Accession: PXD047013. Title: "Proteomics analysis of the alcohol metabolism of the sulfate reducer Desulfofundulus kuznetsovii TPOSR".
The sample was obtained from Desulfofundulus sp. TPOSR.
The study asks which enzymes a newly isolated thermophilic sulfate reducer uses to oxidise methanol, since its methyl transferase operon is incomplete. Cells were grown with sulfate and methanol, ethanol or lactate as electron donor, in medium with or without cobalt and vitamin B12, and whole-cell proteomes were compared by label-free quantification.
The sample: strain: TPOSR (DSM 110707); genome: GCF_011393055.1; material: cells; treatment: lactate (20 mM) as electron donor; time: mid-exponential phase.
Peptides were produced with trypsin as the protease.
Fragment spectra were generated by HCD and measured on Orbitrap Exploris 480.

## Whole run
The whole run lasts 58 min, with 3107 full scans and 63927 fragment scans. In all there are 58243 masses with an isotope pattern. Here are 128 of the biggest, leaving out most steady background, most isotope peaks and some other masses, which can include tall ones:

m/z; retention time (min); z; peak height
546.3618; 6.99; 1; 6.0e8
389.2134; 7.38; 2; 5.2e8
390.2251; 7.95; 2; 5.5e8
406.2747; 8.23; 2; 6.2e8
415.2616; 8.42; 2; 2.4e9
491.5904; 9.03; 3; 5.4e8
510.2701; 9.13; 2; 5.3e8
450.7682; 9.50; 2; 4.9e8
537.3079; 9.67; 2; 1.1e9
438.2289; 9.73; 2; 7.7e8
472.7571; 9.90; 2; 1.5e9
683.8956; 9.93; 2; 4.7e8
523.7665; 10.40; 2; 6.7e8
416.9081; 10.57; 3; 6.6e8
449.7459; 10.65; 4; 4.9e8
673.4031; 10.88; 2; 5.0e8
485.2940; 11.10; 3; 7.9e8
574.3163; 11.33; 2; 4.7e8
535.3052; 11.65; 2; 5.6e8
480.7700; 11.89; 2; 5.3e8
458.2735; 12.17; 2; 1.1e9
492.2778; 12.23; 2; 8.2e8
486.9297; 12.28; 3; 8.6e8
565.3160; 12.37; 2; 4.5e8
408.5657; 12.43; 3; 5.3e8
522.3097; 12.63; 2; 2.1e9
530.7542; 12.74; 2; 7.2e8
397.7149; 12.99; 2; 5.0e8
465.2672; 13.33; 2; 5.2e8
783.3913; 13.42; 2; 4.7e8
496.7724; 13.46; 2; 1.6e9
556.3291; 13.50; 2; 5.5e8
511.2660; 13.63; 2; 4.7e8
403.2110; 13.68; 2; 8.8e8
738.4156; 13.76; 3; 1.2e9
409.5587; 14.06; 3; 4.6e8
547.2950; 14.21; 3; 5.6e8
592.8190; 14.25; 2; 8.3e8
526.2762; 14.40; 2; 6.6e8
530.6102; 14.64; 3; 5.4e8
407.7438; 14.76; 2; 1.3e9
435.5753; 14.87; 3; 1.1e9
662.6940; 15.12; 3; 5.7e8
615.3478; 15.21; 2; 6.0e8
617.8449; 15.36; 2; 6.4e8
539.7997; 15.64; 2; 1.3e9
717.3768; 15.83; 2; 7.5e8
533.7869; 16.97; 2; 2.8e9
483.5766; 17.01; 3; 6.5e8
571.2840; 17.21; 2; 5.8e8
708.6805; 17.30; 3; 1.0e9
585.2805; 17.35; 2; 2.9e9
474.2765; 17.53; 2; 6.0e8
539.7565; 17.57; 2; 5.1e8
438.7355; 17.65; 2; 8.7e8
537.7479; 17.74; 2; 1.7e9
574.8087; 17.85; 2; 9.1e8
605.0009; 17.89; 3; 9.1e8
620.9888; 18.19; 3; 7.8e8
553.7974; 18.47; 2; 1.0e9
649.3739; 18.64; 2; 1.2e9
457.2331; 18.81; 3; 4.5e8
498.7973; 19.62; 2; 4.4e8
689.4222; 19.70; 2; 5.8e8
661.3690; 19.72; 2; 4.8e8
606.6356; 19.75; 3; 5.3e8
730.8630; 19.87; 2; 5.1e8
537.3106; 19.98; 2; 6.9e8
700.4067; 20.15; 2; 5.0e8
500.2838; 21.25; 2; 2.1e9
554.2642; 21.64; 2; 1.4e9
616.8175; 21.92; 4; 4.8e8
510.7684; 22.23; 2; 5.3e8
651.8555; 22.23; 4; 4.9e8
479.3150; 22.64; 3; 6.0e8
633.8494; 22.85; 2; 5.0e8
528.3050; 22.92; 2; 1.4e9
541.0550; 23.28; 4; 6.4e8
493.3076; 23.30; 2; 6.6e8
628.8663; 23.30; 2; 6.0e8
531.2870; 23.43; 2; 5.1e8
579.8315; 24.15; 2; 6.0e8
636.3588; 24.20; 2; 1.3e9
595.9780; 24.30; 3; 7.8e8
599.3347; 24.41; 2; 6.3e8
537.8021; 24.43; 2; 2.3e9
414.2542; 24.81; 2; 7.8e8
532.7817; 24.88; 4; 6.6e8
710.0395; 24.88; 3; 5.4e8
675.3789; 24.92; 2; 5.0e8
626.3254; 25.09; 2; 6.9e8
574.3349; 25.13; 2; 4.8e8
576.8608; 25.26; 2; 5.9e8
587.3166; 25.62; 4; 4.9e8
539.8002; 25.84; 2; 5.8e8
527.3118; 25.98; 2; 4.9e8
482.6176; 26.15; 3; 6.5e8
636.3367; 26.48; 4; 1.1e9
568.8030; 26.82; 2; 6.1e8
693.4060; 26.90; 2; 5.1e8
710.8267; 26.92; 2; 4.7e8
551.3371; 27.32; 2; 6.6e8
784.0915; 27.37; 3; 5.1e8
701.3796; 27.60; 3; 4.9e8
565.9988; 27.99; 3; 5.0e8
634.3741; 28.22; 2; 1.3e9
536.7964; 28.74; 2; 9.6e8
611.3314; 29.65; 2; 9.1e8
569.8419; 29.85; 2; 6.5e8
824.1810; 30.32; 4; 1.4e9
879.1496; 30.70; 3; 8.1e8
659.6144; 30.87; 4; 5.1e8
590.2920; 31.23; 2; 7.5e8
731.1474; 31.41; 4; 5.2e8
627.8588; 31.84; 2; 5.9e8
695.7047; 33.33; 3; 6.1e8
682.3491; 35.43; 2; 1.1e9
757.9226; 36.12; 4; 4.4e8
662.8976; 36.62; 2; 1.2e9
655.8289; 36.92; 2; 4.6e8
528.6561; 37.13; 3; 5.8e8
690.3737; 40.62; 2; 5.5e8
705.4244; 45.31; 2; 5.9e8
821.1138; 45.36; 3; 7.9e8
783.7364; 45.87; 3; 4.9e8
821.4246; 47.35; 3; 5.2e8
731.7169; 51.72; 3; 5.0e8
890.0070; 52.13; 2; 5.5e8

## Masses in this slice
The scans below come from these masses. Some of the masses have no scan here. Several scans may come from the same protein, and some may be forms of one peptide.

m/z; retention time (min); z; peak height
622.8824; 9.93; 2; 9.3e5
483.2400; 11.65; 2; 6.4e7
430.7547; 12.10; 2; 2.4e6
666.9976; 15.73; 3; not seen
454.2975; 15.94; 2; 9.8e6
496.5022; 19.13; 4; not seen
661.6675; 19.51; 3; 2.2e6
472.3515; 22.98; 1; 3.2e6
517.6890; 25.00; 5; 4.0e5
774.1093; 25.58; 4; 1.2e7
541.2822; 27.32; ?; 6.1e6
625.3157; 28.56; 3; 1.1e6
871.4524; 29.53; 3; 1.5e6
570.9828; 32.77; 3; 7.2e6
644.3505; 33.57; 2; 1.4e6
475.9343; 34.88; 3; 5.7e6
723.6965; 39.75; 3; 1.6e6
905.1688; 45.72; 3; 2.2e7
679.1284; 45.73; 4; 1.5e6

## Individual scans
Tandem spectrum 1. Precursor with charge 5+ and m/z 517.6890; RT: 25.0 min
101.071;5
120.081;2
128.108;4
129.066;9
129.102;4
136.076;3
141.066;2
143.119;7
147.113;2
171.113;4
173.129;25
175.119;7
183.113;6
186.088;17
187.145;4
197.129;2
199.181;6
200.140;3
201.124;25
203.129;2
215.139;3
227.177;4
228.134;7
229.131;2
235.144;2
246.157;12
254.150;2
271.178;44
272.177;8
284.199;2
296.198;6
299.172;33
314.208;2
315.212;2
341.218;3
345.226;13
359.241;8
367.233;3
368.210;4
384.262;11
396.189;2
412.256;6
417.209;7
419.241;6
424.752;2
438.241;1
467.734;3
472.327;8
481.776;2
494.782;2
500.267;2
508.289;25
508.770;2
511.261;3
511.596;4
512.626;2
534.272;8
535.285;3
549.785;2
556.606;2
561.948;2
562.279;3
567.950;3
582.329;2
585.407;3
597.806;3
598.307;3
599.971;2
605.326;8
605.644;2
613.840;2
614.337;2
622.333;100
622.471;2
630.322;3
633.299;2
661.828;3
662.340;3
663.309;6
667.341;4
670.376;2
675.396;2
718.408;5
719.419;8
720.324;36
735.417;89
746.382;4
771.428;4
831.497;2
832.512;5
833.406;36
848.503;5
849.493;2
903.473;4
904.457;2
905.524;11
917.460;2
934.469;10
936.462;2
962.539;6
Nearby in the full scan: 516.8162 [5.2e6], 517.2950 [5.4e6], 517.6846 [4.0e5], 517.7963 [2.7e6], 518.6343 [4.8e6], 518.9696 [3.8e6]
What it could be: {"RATPVPPFMQEIIAAGGLINYVAR": "high, 90%"}
Protein: 3-isopropylmalate dehydratase small subunit (leuD, A0A1M6E4X9, Desulfofundulus thermosubterraneus)
Identified fragments:
101.071: imm Q
120.081: imm F
136.076: imm Y
175.119: y1+
186.088: int. AGG
228.134: int. GGL
229.131: y2-NH3+
246.157: y2+
284.199: int. GLI
299.172: int. AGGL
341.218: int. LIN
345.226: y3+
368.210: y6++
424.752: y7++
481.776: y9++
508.289: y4+
622.333: y5+
719.419: b7+
735.417: y6+
848.503: y7+
905.524: y8+
962.539: y9+

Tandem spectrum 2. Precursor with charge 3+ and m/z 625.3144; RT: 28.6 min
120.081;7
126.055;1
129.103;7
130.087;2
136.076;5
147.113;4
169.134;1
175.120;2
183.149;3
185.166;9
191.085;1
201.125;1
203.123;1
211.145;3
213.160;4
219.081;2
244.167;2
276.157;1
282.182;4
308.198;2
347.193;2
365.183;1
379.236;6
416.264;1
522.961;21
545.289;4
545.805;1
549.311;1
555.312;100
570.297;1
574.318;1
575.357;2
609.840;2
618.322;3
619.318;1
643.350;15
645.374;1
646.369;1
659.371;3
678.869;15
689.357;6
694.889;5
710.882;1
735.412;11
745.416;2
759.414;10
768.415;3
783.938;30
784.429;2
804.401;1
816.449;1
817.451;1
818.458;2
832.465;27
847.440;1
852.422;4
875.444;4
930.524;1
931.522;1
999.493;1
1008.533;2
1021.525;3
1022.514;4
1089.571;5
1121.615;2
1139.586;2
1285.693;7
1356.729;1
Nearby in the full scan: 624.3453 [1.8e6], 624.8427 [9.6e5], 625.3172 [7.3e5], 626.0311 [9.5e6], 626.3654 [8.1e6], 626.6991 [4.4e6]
What it could be: {"LRGENFSAFYASDLQR": "high, 90%"}
Protein: Histidine phosphatase superfamily (Branch 1) (SAMN02745219_00365, A0A1M6BA89, Desulfofundulus thermosubterraneus)
Identified fragments:
120.081: imm F
136.076: imm Y
175.120: y1+
416.264: y3+
570.297: b5+
618.322: y5+
689.357: y6+
804.401: b7+
847.440: a8+
852.422: y7+
875.444: b8+
999.493: y8+
1022.514: b9+
Looks chimeric with: IVPPLAPVPFRDQVAEK (3+, m/z 626.03): y1+ 147.113, b2+ 213.160, y2+ 276.157, y3+ 347.193, y5+ 574.318, y9+ 1089.571, y11+ 1285.693, y12+ 1356.729

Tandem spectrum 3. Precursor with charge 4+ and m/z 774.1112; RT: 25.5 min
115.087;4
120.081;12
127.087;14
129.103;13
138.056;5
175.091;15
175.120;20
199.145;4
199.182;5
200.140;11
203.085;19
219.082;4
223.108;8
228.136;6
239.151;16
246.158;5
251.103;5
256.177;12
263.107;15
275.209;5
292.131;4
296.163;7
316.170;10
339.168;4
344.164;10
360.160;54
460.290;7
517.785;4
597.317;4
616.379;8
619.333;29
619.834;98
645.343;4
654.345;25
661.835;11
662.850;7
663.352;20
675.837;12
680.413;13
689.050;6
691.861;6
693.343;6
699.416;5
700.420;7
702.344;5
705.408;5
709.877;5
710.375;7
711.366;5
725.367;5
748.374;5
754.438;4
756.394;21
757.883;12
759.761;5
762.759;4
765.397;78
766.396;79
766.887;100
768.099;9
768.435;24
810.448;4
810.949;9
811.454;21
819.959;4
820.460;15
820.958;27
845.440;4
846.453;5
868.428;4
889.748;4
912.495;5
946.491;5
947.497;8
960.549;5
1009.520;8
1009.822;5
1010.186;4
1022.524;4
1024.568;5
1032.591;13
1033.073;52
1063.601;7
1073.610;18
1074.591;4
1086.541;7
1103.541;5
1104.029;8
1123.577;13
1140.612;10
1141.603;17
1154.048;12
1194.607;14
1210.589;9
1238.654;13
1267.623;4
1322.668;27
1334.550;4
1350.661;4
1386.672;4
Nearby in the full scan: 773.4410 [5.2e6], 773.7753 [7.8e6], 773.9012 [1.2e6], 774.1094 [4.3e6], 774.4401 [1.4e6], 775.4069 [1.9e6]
What it could be: not identified

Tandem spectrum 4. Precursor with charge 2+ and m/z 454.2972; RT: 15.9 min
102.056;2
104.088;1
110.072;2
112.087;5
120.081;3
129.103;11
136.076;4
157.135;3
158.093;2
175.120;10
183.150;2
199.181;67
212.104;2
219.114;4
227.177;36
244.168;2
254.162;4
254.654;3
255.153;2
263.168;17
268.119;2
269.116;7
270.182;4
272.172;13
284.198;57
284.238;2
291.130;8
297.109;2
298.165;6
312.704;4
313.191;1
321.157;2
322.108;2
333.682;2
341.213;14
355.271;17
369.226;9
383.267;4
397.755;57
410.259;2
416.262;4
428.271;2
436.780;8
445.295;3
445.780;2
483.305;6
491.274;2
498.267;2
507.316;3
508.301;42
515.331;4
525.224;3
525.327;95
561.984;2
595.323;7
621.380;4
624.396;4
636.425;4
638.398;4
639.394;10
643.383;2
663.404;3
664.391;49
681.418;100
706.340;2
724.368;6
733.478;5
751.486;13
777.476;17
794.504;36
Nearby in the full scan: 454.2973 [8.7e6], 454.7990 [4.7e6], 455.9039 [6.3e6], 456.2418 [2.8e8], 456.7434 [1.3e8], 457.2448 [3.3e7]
What it could be: {"ILGVPRPR": "very high, 99%"}
Protein: Phosphate acyltransferase (plsX, A0A1M6ELE4, Desulfofundulus thermosubterraneus)
Identified fragments:
112.087: imm R-NH3
158.093: y1-NH3+
175.120: y1+
199.181: a2+
227.177: b2+
254.162: y2-H2O+
254.654: y4-NH3++
263.168: y4++
270.182: int. LGV
272.172: y2+
284.198: b3+
312.704: y5++
341.213: y6++
355.271: a4+
383.267: b4+
397.755: y7++
428.271: y3+
445.295: prec-H2O++
445.780: prec-NH3++
507.316: y4-H2O+
508.301: y4-NH3+
525.327: y4+
624.396: y5+
636.425: b6+
664.391: y6-NH3+
681.418: y6+
733.478: b7+
777.476: y7-NH3+
794.504: y7+

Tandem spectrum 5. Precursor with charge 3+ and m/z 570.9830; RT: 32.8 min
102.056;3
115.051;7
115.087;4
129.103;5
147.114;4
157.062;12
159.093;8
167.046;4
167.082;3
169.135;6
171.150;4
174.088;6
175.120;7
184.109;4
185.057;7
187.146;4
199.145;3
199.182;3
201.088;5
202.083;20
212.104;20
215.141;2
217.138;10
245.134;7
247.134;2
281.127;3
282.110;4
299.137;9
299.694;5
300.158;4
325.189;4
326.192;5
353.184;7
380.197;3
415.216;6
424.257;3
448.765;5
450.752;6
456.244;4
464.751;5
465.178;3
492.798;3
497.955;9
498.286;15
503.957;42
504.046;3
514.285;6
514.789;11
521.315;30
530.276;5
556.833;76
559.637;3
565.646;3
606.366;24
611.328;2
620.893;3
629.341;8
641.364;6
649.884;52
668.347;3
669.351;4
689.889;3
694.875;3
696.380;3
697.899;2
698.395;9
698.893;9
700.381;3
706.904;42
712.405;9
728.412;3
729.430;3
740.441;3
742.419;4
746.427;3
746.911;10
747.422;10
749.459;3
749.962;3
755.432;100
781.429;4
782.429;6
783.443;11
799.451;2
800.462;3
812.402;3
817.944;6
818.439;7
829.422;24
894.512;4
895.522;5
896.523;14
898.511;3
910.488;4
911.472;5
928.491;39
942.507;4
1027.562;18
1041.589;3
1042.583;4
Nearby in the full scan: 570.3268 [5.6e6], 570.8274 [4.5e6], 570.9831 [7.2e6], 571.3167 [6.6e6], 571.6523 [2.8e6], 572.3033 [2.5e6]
What it could be: {"SNPNSVAGALAGVLRER": "very high, 99%"}
Protein: Stage V sporulation protein SpoVS (spoVS, A0A6N7ITH4, Desulfofundulus thermobenzoicus)
Identified fragments:
102.056: imm E
174.088: a2+
175.120: y1+
184.109: int. NP-CO
185.057: b2-NH3+
202.083: b2+
212.104: int. NP
281.127: b3-H2O+
282.110: b3-NH3+
299.137: b3+
492.798: y9++
503.957: y15+++
521.315: y10++
556.833: y11++
606.366: y12++
641.364: y13-NH3++
649.884: y13++
697.899: y14-H2O++
698.395: y14-NH3++
698.893: y14-NH3++ isotope
706.904: y14++
746.427: y15-H2O++
746.911: y15-NH3++
755.432: y15++
783.443: y7-NH3+

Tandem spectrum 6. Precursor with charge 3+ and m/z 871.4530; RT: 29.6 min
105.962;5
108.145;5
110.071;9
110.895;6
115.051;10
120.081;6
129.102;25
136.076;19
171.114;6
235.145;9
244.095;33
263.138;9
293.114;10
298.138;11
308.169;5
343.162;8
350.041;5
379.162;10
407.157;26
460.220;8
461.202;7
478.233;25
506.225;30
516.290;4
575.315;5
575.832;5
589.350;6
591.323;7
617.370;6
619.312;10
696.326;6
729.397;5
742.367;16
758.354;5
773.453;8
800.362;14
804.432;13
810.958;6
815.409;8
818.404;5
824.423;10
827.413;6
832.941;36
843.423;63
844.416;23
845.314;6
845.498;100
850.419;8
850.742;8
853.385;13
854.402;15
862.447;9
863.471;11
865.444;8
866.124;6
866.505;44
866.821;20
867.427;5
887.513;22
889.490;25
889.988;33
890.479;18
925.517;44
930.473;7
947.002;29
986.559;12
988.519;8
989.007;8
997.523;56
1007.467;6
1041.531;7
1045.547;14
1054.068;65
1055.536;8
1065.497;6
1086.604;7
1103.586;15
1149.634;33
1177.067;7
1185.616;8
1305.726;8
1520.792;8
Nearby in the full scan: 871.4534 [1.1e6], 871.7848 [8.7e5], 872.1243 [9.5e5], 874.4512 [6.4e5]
What it could be: {"GGEYVITDLGSTNGVYVNGVRVNTK": "very high, 99%"}
Protein: FHA domain-containing protein (SAMN02745219_00464, A0A1M6BPK1, Desulfofundulus thermosubterraneus)
Identified fragments:
115.051: b2+
129.102: y1-H2O+
136.076: imm Y
171.114: int. LG
235.145: int. YV-CO
244.095: b3+
263.138: int. YV
293.114: int. EY
379.162: a4+
407.157: b4+
478.233: a5+
506.225: b5+
575.315: y10++
617.370: y5+
619.312: b6+
773.453: y7+
804.432: y15++
824.423: y16-NH3++
832.941: y16++
865.444: prec-H2O+++
887.513: y8+
889.490: y17++
889.988: y17++ isotope
930.473: b9-H2O+
947.002: y18++
986.559: y9+
988.519: y19-H2O++
989.007: y19-NH3++
997.523: y19++
1045.547: y20-NH3++
1054.068: y20++
1103.586: y21++
1149.634: y10+
1305.726: y12+
1520.792: y14+

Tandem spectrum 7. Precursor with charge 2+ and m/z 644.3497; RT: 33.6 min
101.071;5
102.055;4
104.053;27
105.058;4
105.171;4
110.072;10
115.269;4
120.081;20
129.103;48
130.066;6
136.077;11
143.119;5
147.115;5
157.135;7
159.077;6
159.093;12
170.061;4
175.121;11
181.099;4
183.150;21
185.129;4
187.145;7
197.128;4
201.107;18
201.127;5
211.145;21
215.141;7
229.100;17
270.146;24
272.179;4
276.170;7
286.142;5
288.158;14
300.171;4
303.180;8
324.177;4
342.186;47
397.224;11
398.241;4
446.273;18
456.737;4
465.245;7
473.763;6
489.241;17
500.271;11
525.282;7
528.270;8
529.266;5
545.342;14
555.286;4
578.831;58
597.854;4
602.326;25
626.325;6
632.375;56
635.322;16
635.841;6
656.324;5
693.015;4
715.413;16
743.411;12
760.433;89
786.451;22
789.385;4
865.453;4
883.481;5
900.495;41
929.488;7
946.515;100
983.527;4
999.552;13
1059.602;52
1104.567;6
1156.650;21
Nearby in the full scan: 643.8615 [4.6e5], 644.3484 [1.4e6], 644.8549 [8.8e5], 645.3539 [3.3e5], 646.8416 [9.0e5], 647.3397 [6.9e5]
What it could be: {"MPLWQSVGITR": "very high, 99%"}
Protein: Carbon-nitrogen hydrolase (SAMN02745219_00130, A0A1M6AGE3, Desulfofundulus thermosubterraneus)
Identified fragments:
101.071: imm Q
104.053: imm M
105.058: imm M isotope
159.093: imm W
175.121: y1+
183.150: int. PL-CO
187.145: int. IT-CO
197.128: int. IT-H2O
201.107: a2+
211.145: int. PL
215.141: int. IT
229.100: b2+
272.179: int. LW-CO
276.170: y2+
300.171: int. LW
324.177: b3-H2O+
342.186: b3+
397.224: int. PLW
446.273: y4+
465.245: y8-NH3++
473.763: y8++
500.271: a4+
525.282: int. PLWQ
528.270: b4+
545.342: y5+
578.831: y10++
632.375: y6+
635.841: prec-NH3++
656.324: b5+
743.411: y7-NH3+
760.433: y7+
929.488: y8-NH3+
946.515: y8+
1059.602: y9+
1156.650: y10+

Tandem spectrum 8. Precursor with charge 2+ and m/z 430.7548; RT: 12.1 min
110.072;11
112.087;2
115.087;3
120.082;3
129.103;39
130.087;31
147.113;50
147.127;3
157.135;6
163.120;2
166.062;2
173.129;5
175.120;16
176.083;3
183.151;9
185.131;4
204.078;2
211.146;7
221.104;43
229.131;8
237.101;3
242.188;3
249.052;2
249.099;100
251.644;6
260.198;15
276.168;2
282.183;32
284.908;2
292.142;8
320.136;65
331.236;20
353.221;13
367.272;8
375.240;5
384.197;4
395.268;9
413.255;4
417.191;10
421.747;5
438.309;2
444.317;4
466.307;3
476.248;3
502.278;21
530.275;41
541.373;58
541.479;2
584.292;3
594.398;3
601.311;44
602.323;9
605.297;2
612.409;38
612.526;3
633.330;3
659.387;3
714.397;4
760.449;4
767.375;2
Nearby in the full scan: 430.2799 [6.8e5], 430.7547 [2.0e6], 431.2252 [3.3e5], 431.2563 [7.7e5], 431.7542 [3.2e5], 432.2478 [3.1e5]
What it could be: {"[Glu->pyro-Glu]-EHAPIAIK": "high, 90%"}
Protein: a variant or close relative of 3-isopropylmalate dehydratase small subunit (leuD, A0A1M6E4X9, Desulfofundulus thermosubterraneus)
Identified fragments:
110.072: imm H
129.103: y1-H2O+
130.087: y1-NH3+
147.113: y1+
157.135: int. IA-CO
183.151: int. PI-CO
185.131: int. IA
211.146: int. PI
221.104: a2+
242.188: y2-H2O+
249.099: b2+
260.198: y2+
282.183: int. API
292.142: a3+
320.136: b3+
331.236: y3+
353.221: int. APIA
375.240: y7++
395.268: int. PIAI
417.191: b4+
421.747: prec-H2O++
444.317: y4+
502.278: a5+
530.275: b5+
541.373: y5+
601.311: b6+
612.409: y6+
714.397: b7+

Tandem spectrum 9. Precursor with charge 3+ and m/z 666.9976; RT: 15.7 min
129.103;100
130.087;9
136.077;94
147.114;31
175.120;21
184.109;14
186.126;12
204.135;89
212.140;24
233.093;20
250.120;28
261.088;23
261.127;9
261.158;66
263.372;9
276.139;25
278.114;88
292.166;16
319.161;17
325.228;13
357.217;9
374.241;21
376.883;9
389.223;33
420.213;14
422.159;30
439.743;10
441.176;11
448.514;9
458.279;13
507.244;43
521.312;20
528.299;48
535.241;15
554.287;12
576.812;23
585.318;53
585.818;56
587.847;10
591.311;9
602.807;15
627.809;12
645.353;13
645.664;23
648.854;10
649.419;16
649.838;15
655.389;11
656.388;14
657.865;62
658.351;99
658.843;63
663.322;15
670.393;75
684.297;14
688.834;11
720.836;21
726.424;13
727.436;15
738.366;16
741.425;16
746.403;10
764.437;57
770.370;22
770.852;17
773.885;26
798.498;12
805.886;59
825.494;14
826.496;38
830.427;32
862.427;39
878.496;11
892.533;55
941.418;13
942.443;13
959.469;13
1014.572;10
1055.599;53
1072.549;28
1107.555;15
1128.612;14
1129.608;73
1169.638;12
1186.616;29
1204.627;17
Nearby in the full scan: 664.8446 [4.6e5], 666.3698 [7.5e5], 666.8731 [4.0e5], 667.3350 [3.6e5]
What it could be: {"M[Oxidation]KIAVDAM[Oxidation]GGDHAPGEIVR": "very high, 99%"}
Protein: Phosphate acyltransferase (plsX, A0A1M6ELE4, Desulfofundulus thermosubterraneus)
Identified fragments:
175.120: y1+
212.140: b2-CH4SO+
276.139: b2+
325.228: b3-CH4SO+
389.223: b3+
439.743: y8++
554.287: y11++
627.809: y12++
645.664: prec-CH4SO+++
663.322: y13++
670.393: y6+
688.834: y14-CH4SO++
720.836: y14++
738.366: y15-CH4SO++
741.425: y7+
770.370: y15++
773.885: y16-CH4SO++
805.886: y16++
830.427: y17-CH4SO++
862.427: y17++
878.496: y8+
1107.555: y11+
Looks chimeric with: RGSLQIAVSTDGK (2+, m/z 666.37): y1+ 147.114, y2+ 204.135, y3+ 319.161, y4+ 420.213, y5+ 507.244, b6+ 655.389, b8+ 825.494, b11+ 1128.612

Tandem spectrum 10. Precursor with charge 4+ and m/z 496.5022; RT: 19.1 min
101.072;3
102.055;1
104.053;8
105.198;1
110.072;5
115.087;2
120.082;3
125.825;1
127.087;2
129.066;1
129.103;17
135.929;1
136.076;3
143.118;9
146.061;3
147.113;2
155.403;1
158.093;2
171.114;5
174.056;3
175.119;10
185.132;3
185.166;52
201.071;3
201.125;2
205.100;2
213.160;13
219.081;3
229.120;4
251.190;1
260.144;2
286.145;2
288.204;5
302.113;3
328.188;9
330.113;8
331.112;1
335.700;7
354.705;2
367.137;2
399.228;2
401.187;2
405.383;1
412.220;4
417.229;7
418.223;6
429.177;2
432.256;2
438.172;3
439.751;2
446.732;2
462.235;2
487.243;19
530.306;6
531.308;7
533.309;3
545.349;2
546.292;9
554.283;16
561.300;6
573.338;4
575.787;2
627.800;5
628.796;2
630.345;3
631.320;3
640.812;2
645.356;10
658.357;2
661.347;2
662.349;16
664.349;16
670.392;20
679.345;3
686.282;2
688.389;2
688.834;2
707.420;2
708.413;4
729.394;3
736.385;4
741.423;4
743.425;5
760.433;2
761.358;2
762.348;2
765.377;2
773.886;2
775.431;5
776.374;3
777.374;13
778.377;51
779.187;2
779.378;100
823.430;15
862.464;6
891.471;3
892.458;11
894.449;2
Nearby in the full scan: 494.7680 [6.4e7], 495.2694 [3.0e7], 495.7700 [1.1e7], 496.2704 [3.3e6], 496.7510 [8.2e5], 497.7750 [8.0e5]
Compared with scan 9, the neutral mass is about 15.99 Da lighter. The peaks in common include that scan's y1+, y6+, y7+, y8++, y11++ and y12++. Moved by the same mass: that scan's b2+ to 260.144.
What it could be: {"MKIAVDAM[Oxidation]GGDHAPGEIVR": "high, 90%"}
Protein: Phosphate acyltransferase (plsX, A0A1M6ELE4, Desulfofundulus thermosubterraneus)
Identified fragments:
102.055: imm E
104.053: imm M
110.072: imm H
158.093: y1-NH3+
175.119: y1+
260.144: b2+
335.700: y6++
439.751: y8++
554.283: y11++
573.338: y5+
627.800: y12++
658.357: b6+
670.392: y6+
729.394: b7+
741.423: y7+
761.358: y15-H2O++

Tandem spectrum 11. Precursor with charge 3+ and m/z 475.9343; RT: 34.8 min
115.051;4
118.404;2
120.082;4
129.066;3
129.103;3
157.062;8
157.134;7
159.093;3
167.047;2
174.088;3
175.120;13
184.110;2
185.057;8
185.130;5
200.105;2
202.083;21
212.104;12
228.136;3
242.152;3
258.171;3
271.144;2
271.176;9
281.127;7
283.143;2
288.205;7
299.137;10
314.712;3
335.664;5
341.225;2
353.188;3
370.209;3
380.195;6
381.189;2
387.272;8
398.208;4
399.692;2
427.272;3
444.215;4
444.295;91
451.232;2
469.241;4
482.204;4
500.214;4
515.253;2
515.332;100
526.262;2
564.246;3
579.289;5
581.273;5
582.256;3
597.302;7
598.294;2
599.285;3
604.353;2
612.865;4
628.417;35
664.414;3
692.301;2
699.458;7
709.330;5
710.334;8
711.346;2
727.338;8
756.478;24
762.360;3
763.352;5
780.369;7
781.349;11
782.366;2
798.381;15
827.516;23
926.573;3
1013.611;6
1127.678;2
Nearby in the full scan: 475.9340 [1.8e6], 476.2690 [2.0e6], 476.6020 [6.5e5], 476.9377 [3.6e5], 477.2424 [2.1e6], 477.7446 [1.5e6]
Compared with scan 5, the neutral mass is about 285.15 Da lighter. The peaks in common include scan 5's b2+, b3+ and y1+. Shifted by that mass, divided by the ion's charge: that scan's y15++ to 612.865 (y13++ here).
What it could be: {"SNPNSVAGALAGVLR": "very high, 99%"}
Protein: Stage V sporulation protein SpoVS (spoVS, A0A6N7ITH4, Desulfofundulus thermobenzoicus)
Identified fragments:
129.066: int. AG
157.134: int. AL-CO
174.088: a2+
175.120: y1+
184.110: int. NP-CO
185.057: b2-NH3+
185.130: int. AL
200.105: int. AGA
202.083: b2+
212.104: int. NP
228.136: int. VAG
242.152: int. GAL
258.171: y5++
271.144: a3+
271.176: y2-NH3+
281.127: b3-H2O+
288.205: y2+
299.137: b3+
314.712: y6++
387.272: y3+
398.208: int. PNSV
427.272: y4-NH3+
444.295: y4+
469.241: int. PNSVA
482.204: b5-H2O+
500.214: b5+
515.332: y5+
526.262: int. PNSVAG
581.273: b6-H2O+
582.256: b6-NH3+
599.285: b6+
604.353: y13-NH3++
612.865: y13++
628.417: y6+
699.458: y7+
709.330: b8-H2O+
727.338: b8+
756.478: y8+
780.369: b9-H2O+
781.349: b9-NH3+
798.381: b9+
827.516: y9+
926.573: y10+
1013.611: y11+

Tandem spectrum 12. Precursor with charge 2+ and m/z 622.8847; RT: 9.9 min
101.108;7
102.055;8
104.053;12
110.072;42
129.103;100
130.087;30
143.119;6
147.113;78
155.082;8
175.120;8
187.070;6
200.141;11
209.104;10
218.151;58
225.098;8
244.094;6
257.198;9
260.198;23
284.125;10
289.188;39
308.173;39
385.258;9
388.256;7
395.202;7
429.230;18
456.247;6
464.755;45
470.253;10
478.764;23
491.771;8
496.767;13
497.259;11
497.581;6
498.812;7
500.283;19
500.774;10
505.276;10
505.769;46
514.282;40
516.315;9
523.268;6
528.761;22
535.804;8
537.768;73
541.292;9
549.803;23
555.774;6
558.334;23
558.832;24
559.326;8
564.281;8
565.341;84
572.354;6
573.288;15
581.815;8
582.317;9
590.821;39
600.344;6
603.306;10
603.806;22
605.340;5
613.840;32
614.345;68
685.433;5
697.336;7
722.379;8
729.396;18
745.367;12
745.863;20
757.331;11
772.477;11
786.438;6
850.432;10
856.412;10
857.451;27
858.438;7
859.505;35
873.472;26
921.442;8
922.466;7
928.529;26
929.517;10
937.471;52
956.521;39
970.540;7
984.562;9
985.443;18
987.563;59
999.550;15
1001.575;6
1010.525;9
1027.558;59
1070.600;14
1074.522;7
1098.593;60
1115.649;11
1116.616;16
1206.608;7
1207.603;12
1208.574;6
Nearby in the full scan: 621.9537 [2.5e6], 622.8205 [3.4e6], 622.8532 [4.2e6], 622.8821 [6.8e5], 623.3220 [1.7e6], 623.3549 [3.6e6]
What it could be: {"KKQSSIVQAVR selected as M+1": "high, 90%"}
Protein: Phosphate acyltransferase (plsX, A0A1M6ELE4, Desulfofundulus thermosubterraneus)
Identified fragments:
101.108: a1+
175.120: y1+
257.198: b2+
385.258: b3+
558.334: y10++
558.832: y10++ isotope
559.326: b5+
572.354: y5+
685.433: y6+
772.477: y7+
859.505: y8+
970.540: y9-NH3+
987.563: y9+
1115.649: y10+

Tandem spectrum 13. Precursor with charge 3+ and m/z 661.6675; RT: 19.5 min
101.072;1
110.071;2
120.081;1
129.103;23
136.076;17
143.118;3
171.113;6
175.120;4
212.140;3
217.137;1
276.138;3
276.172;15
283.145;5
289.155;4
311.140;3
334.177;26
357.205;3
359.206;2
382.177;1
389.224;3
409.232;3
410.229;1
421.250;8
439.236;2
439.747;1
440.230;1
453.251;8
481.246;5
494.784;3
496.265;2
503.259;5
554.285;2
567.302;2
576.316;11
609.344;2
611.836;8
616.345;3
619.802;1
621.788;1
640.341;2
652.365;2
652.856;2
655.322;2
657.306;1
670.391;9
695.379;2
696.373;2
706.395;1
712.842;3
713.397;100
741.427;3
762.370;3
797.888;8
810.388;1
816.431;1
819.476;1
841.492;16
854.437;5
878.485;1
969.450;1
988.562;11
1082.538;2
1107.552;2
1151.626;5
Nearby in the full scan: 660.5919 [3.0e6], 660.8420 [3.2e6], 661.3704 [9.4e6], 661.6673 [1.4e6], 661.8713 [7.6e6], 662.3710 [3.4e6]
The same neutral mass as scan 10, at another charge and at about the same time. A modification may sit on another residue here, which would move the fragments between the two sites. Shared peaks include scan 10's y1+, y6+, y7+, y8++ and y11++.
What it could be: {"M[Oxidation]KIAVDAMGGDHAPGEIVR": "high, 90%"}
Protein: Phosphate acyltransferase (plsX, A0A1M6ELE4, Desulfofundulus thermosubterraneus)
Identified fragments:
110.071: imm H
175.120: y1+
212.140: b2-CH4SO+
276.138: b2+
389.224: b3+
439.747: y8++
554.285: y11++
619.802: y12++
621.788: b12++
655.322: y13++
657.306: b13++
670.391: y6+
712.842: y14++
741.427: y7+
762.370: y15++
797.888: y16++
854.437: y17++
878.485: y8+
1107.552: y11+
Looks chimeric with: VAYFKPIGSPSR (2+, m/z 661.37): b2+ 171.113, b3+ 334.177, y3+ 359.206, b4+ 481.246, y5+ 503.259, b5+ 609.344, y6+ 616.345, b6+ 706.395, y7+ 713.397, b7+ 819.476, y8+ 841.492, y9+ 988.562, y10+ 1151.626

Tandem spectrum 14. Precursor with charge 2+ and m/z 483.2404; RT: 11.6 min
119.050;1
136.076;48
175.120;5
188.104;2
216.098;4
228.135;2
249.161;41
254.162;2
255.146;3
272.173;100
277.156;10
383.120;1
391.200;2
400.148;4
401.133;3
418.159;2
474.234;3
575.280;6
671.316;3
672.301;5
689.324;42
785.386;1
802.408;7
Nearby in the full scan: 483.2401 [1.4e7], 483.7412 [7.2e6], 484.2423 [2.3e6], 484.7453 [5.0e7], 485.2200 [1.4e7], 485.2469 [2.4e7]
What it could be: {"YLNTSDPR": "very high, 99%"}
Protein: 3-isopropylmalate dehydratase small subunit (leuD, A0A1M6E4X9, Desulfofundulus thermosubterraneus)
Identified fragments:
136.076: imm Y
175.120: y1+
188.104: int. NT-CO
216.098: int. NT
228.135: int. LN
249.161: a2+
254.162: y2-H2O+
255.146: y2-NH3+
272.173: y2+
277.156: b2+
391.200: b3+
418.159: int. NTSD
474.234: y4+
575.280: y5+
671.316: y6-H2O+
672.301: y6-NH3+
689.324: y6+
785.386: y7-NH3+
802.408: y7+

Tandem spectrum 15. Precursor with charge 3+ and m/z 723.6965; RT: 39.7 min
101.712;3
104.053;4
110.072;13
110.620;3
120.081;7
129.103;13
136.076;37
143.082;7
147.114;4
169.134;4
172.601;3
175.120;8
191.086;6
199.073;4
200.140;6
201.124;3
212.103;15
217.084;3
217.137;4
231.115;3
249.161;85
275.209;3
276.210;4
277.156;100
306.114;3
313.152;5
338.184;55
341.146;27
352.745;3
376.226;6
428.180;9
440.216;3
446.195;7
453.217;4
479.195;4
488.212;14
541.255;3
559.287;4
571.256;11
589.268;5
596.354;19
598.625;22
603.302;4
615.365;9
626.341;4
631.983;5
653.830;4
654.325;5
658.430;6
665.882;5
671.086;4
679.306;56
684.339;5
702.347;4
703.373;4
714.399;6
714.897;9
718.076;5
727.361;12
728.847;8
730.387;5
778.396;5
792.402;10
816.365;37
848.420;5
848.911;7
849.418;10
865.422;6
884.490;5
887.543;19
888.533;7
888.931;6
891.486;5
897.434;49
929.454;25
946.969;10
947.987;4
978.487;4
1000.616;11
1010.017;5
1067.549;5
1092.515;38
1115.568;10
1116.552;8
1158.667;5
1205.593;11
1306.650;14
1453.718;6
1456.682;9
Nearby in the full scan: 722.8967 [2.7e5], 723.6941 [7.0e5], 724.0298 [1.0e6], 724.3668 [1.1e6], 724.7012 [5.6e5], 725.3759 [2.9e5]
What it could be: {"IYVPNEFTIYLHPEDYR": "very high, 99%"}
Protein: FHA domain-containing protein (SAMN02745219_00464, A0A1M6BPK1, Desulfofundulus thermosubterraneus)
Identified fragments:
110.072: imm H
120.081: imm F
136.076: imm Y
175.120: y1+
212.103: int. PN
249.161: a2+
277.156: b2+
338.184: y2+
341.146: int. PNE
376.226: b3+
440.216: int. VPNE
453.217: y3+
479.195: int. HPED
589.268: int. PNEFT
598.625: y14+++
603.302: y9++
653.830: y10++
679.306: y5+
702.347: int. PNEFTI
727.361: y11++
816.365: y6+
848.911: y13++
849.418: y13++ isotope
888.931: y14-NH3++
897.434: y14++
929.454: y7+
946.969: y15++
1092.515: y8+
1205.593: y9+
1306.650: y10+
1453.718: y11+

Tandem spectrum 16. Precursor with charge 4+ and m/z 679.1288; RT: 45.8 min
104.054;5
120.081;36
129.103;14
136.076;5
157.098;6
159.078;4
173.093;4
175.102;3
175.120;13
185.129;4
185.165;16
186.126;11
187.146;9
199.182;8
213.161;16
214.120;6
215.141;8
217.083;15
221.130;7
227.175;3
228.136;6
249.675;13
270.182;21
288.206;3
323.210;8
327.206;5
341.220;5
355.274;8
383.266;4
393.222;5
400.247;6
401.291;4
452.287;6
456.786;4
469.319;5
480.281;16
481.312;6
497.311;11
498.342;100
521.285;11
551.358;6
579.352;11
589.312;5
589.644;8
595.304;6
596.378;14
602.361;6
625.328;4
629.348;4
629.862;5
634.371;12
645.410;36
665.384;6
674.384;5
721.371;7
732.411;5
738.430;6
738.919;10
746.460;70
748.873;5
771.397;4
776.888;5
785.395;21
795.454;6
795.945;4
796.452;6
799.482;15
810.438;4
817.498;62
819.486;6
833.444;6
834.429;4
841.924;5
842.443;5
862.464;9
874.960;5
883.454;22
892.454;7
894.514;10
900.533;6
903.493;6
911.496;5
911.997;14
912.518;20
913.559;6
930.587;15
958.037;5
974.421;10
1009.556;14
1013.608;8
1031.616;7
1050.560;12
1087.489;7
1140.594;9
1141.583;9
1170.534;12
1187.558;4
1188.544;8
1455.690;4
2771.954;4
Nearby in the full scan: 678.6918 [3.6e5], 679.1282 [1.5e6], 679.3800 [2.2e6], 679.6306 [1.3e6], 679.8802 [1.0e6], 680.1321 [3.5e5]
What it could be: {"VGLLNVGEEETKGNELTLATFPLLR": "very high, 99%"}
Protein: Phosphate acyltransferase (plsX, A0A1M6ELE4, Desulfofundulus thermosubterraneus)
Identified fragments:
120.081: imm F
129.103: a2+
157.098: b2+
173.093: int. AT
175.120: y1+
185.129: int. LA
186.126: int. KG
187.146: int. LT-CO
199.182: int. LL-CO
214.120: int. NV
215.141: int. LT
227.175: int. LL
228.136: int. LN
249.675: y4++
270.182: b3+
288.206: y2+
323.210: y5++
327.206: int. LNV
341.220: int. LLN
355.274: a4+
383.266: b4+
400.247: y7-H2O++
401.291: y3+
456.786: y8-H2O++
469.319: a5+
480.281: b5-NH3+
481.312: y4-NH3+
497.311: b5+
498.342: y4+
579.352: b6-NH3+
596.378: b6+
645.410: y5+
746.460: y6+
776.888: b15-NH3++
785.395: b15++
799.482: y7-H2O+
817.498: y7+
841.924: b16++
883.454: b17-H2O++
892.454: b17++
911.496: b9+
913.559: y8-NH3+
930.587: y8+
1013.608: y9-H2O+
1031.616: y9+
1050.560: y19-H2O++
1141.583: b11+

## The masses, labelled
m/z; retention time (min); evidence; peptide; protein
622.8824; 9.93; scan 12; KKQSSIVQAVR selected as M+1; plsX
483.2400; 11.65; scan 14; YLNTSDPR; leuD
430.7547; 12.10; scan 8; [Glu->pyro-Glu]-EHAPIAIK; a variant or close relative of leuD
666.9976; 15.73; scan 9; M[Oxidation]KIAVDAM[Oxidation]GGDHAPGEIVR; plsX
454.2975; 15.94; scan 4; ILGVPRPR; plsX
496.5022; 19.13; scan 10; MKIAVDAM[Oxidation]GGDHAPGEIVR; plsX
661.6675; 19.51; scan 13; M[Oxidation]KIAVDAMGGDHAPGEIVR; plsX
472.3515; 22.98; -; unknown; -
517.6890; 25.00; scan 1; RATPVPPFMQEIIAAGGLINYVAR; leuD
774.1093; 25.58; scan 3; unknown; -
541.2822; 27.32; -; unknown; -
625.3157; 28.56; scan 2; LRGENFSAFYASDLQR; Histidine phosphatase superfamily (Branch 1) (A0A1M6BA89)
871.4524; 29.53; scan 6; GGEYVITDLGSTNGVYVNGVRVNTK; FHA domain-containing protein (A0A1M6BPK1)
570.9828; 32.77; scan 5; SNPNSVAGALAGVLRER; spoVS
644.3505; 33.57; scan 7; MPLWQSVGITR; Carbon-nitrogen hydrolase (A0A1M6AGE3)
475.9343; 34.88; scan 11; SNPNSVAGALAGVLR; spoVS
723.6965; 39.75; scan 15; IYVPNEFTIYLHPEDYR; FHA domain-containing protein (A0A1M6BPK1)
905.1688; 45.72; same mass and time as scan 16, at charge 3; VGLLNVGEEETKGNELTLATFPLLR; plsX
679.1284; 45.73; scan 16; VGLLNVGEEETKGNELTLATFPLLR; plsX

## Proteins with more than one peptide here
- Scans 1, 8 and 14: 3 peptides of 3-isopropylmalate dehydratase small subunit (leuD, A0A1M6E4X9, Desulfofundulus thermosubterraneus) or of its close relatives.
- Scans 4, 9, 10, 12, 13 and 16: 4 peptides of Phosphate acyltransferase (plsX, A0A1M6ELE4, Desulfofundulus thermosubterraneus). These scans cover residues 1-19, 75-85 and 164-196 of its 336 residues.
- Scans 5 and 11: 2 peptides of Stage V sporulation protein SpoVS (spoVS, A0A6N7ITH4, Desulfofundulus thermobenzoicus). These scans cover residues 10-26 of its 86 residues.
- Scans 6 and 15: 2 peptides of FHA domain-containing protein (SAMN02745219_00464, A0A1M6BPK1, Desulfofundulus thermosubterraneus). These scans cover residues 51-67 and 215-239 of its 259 residues.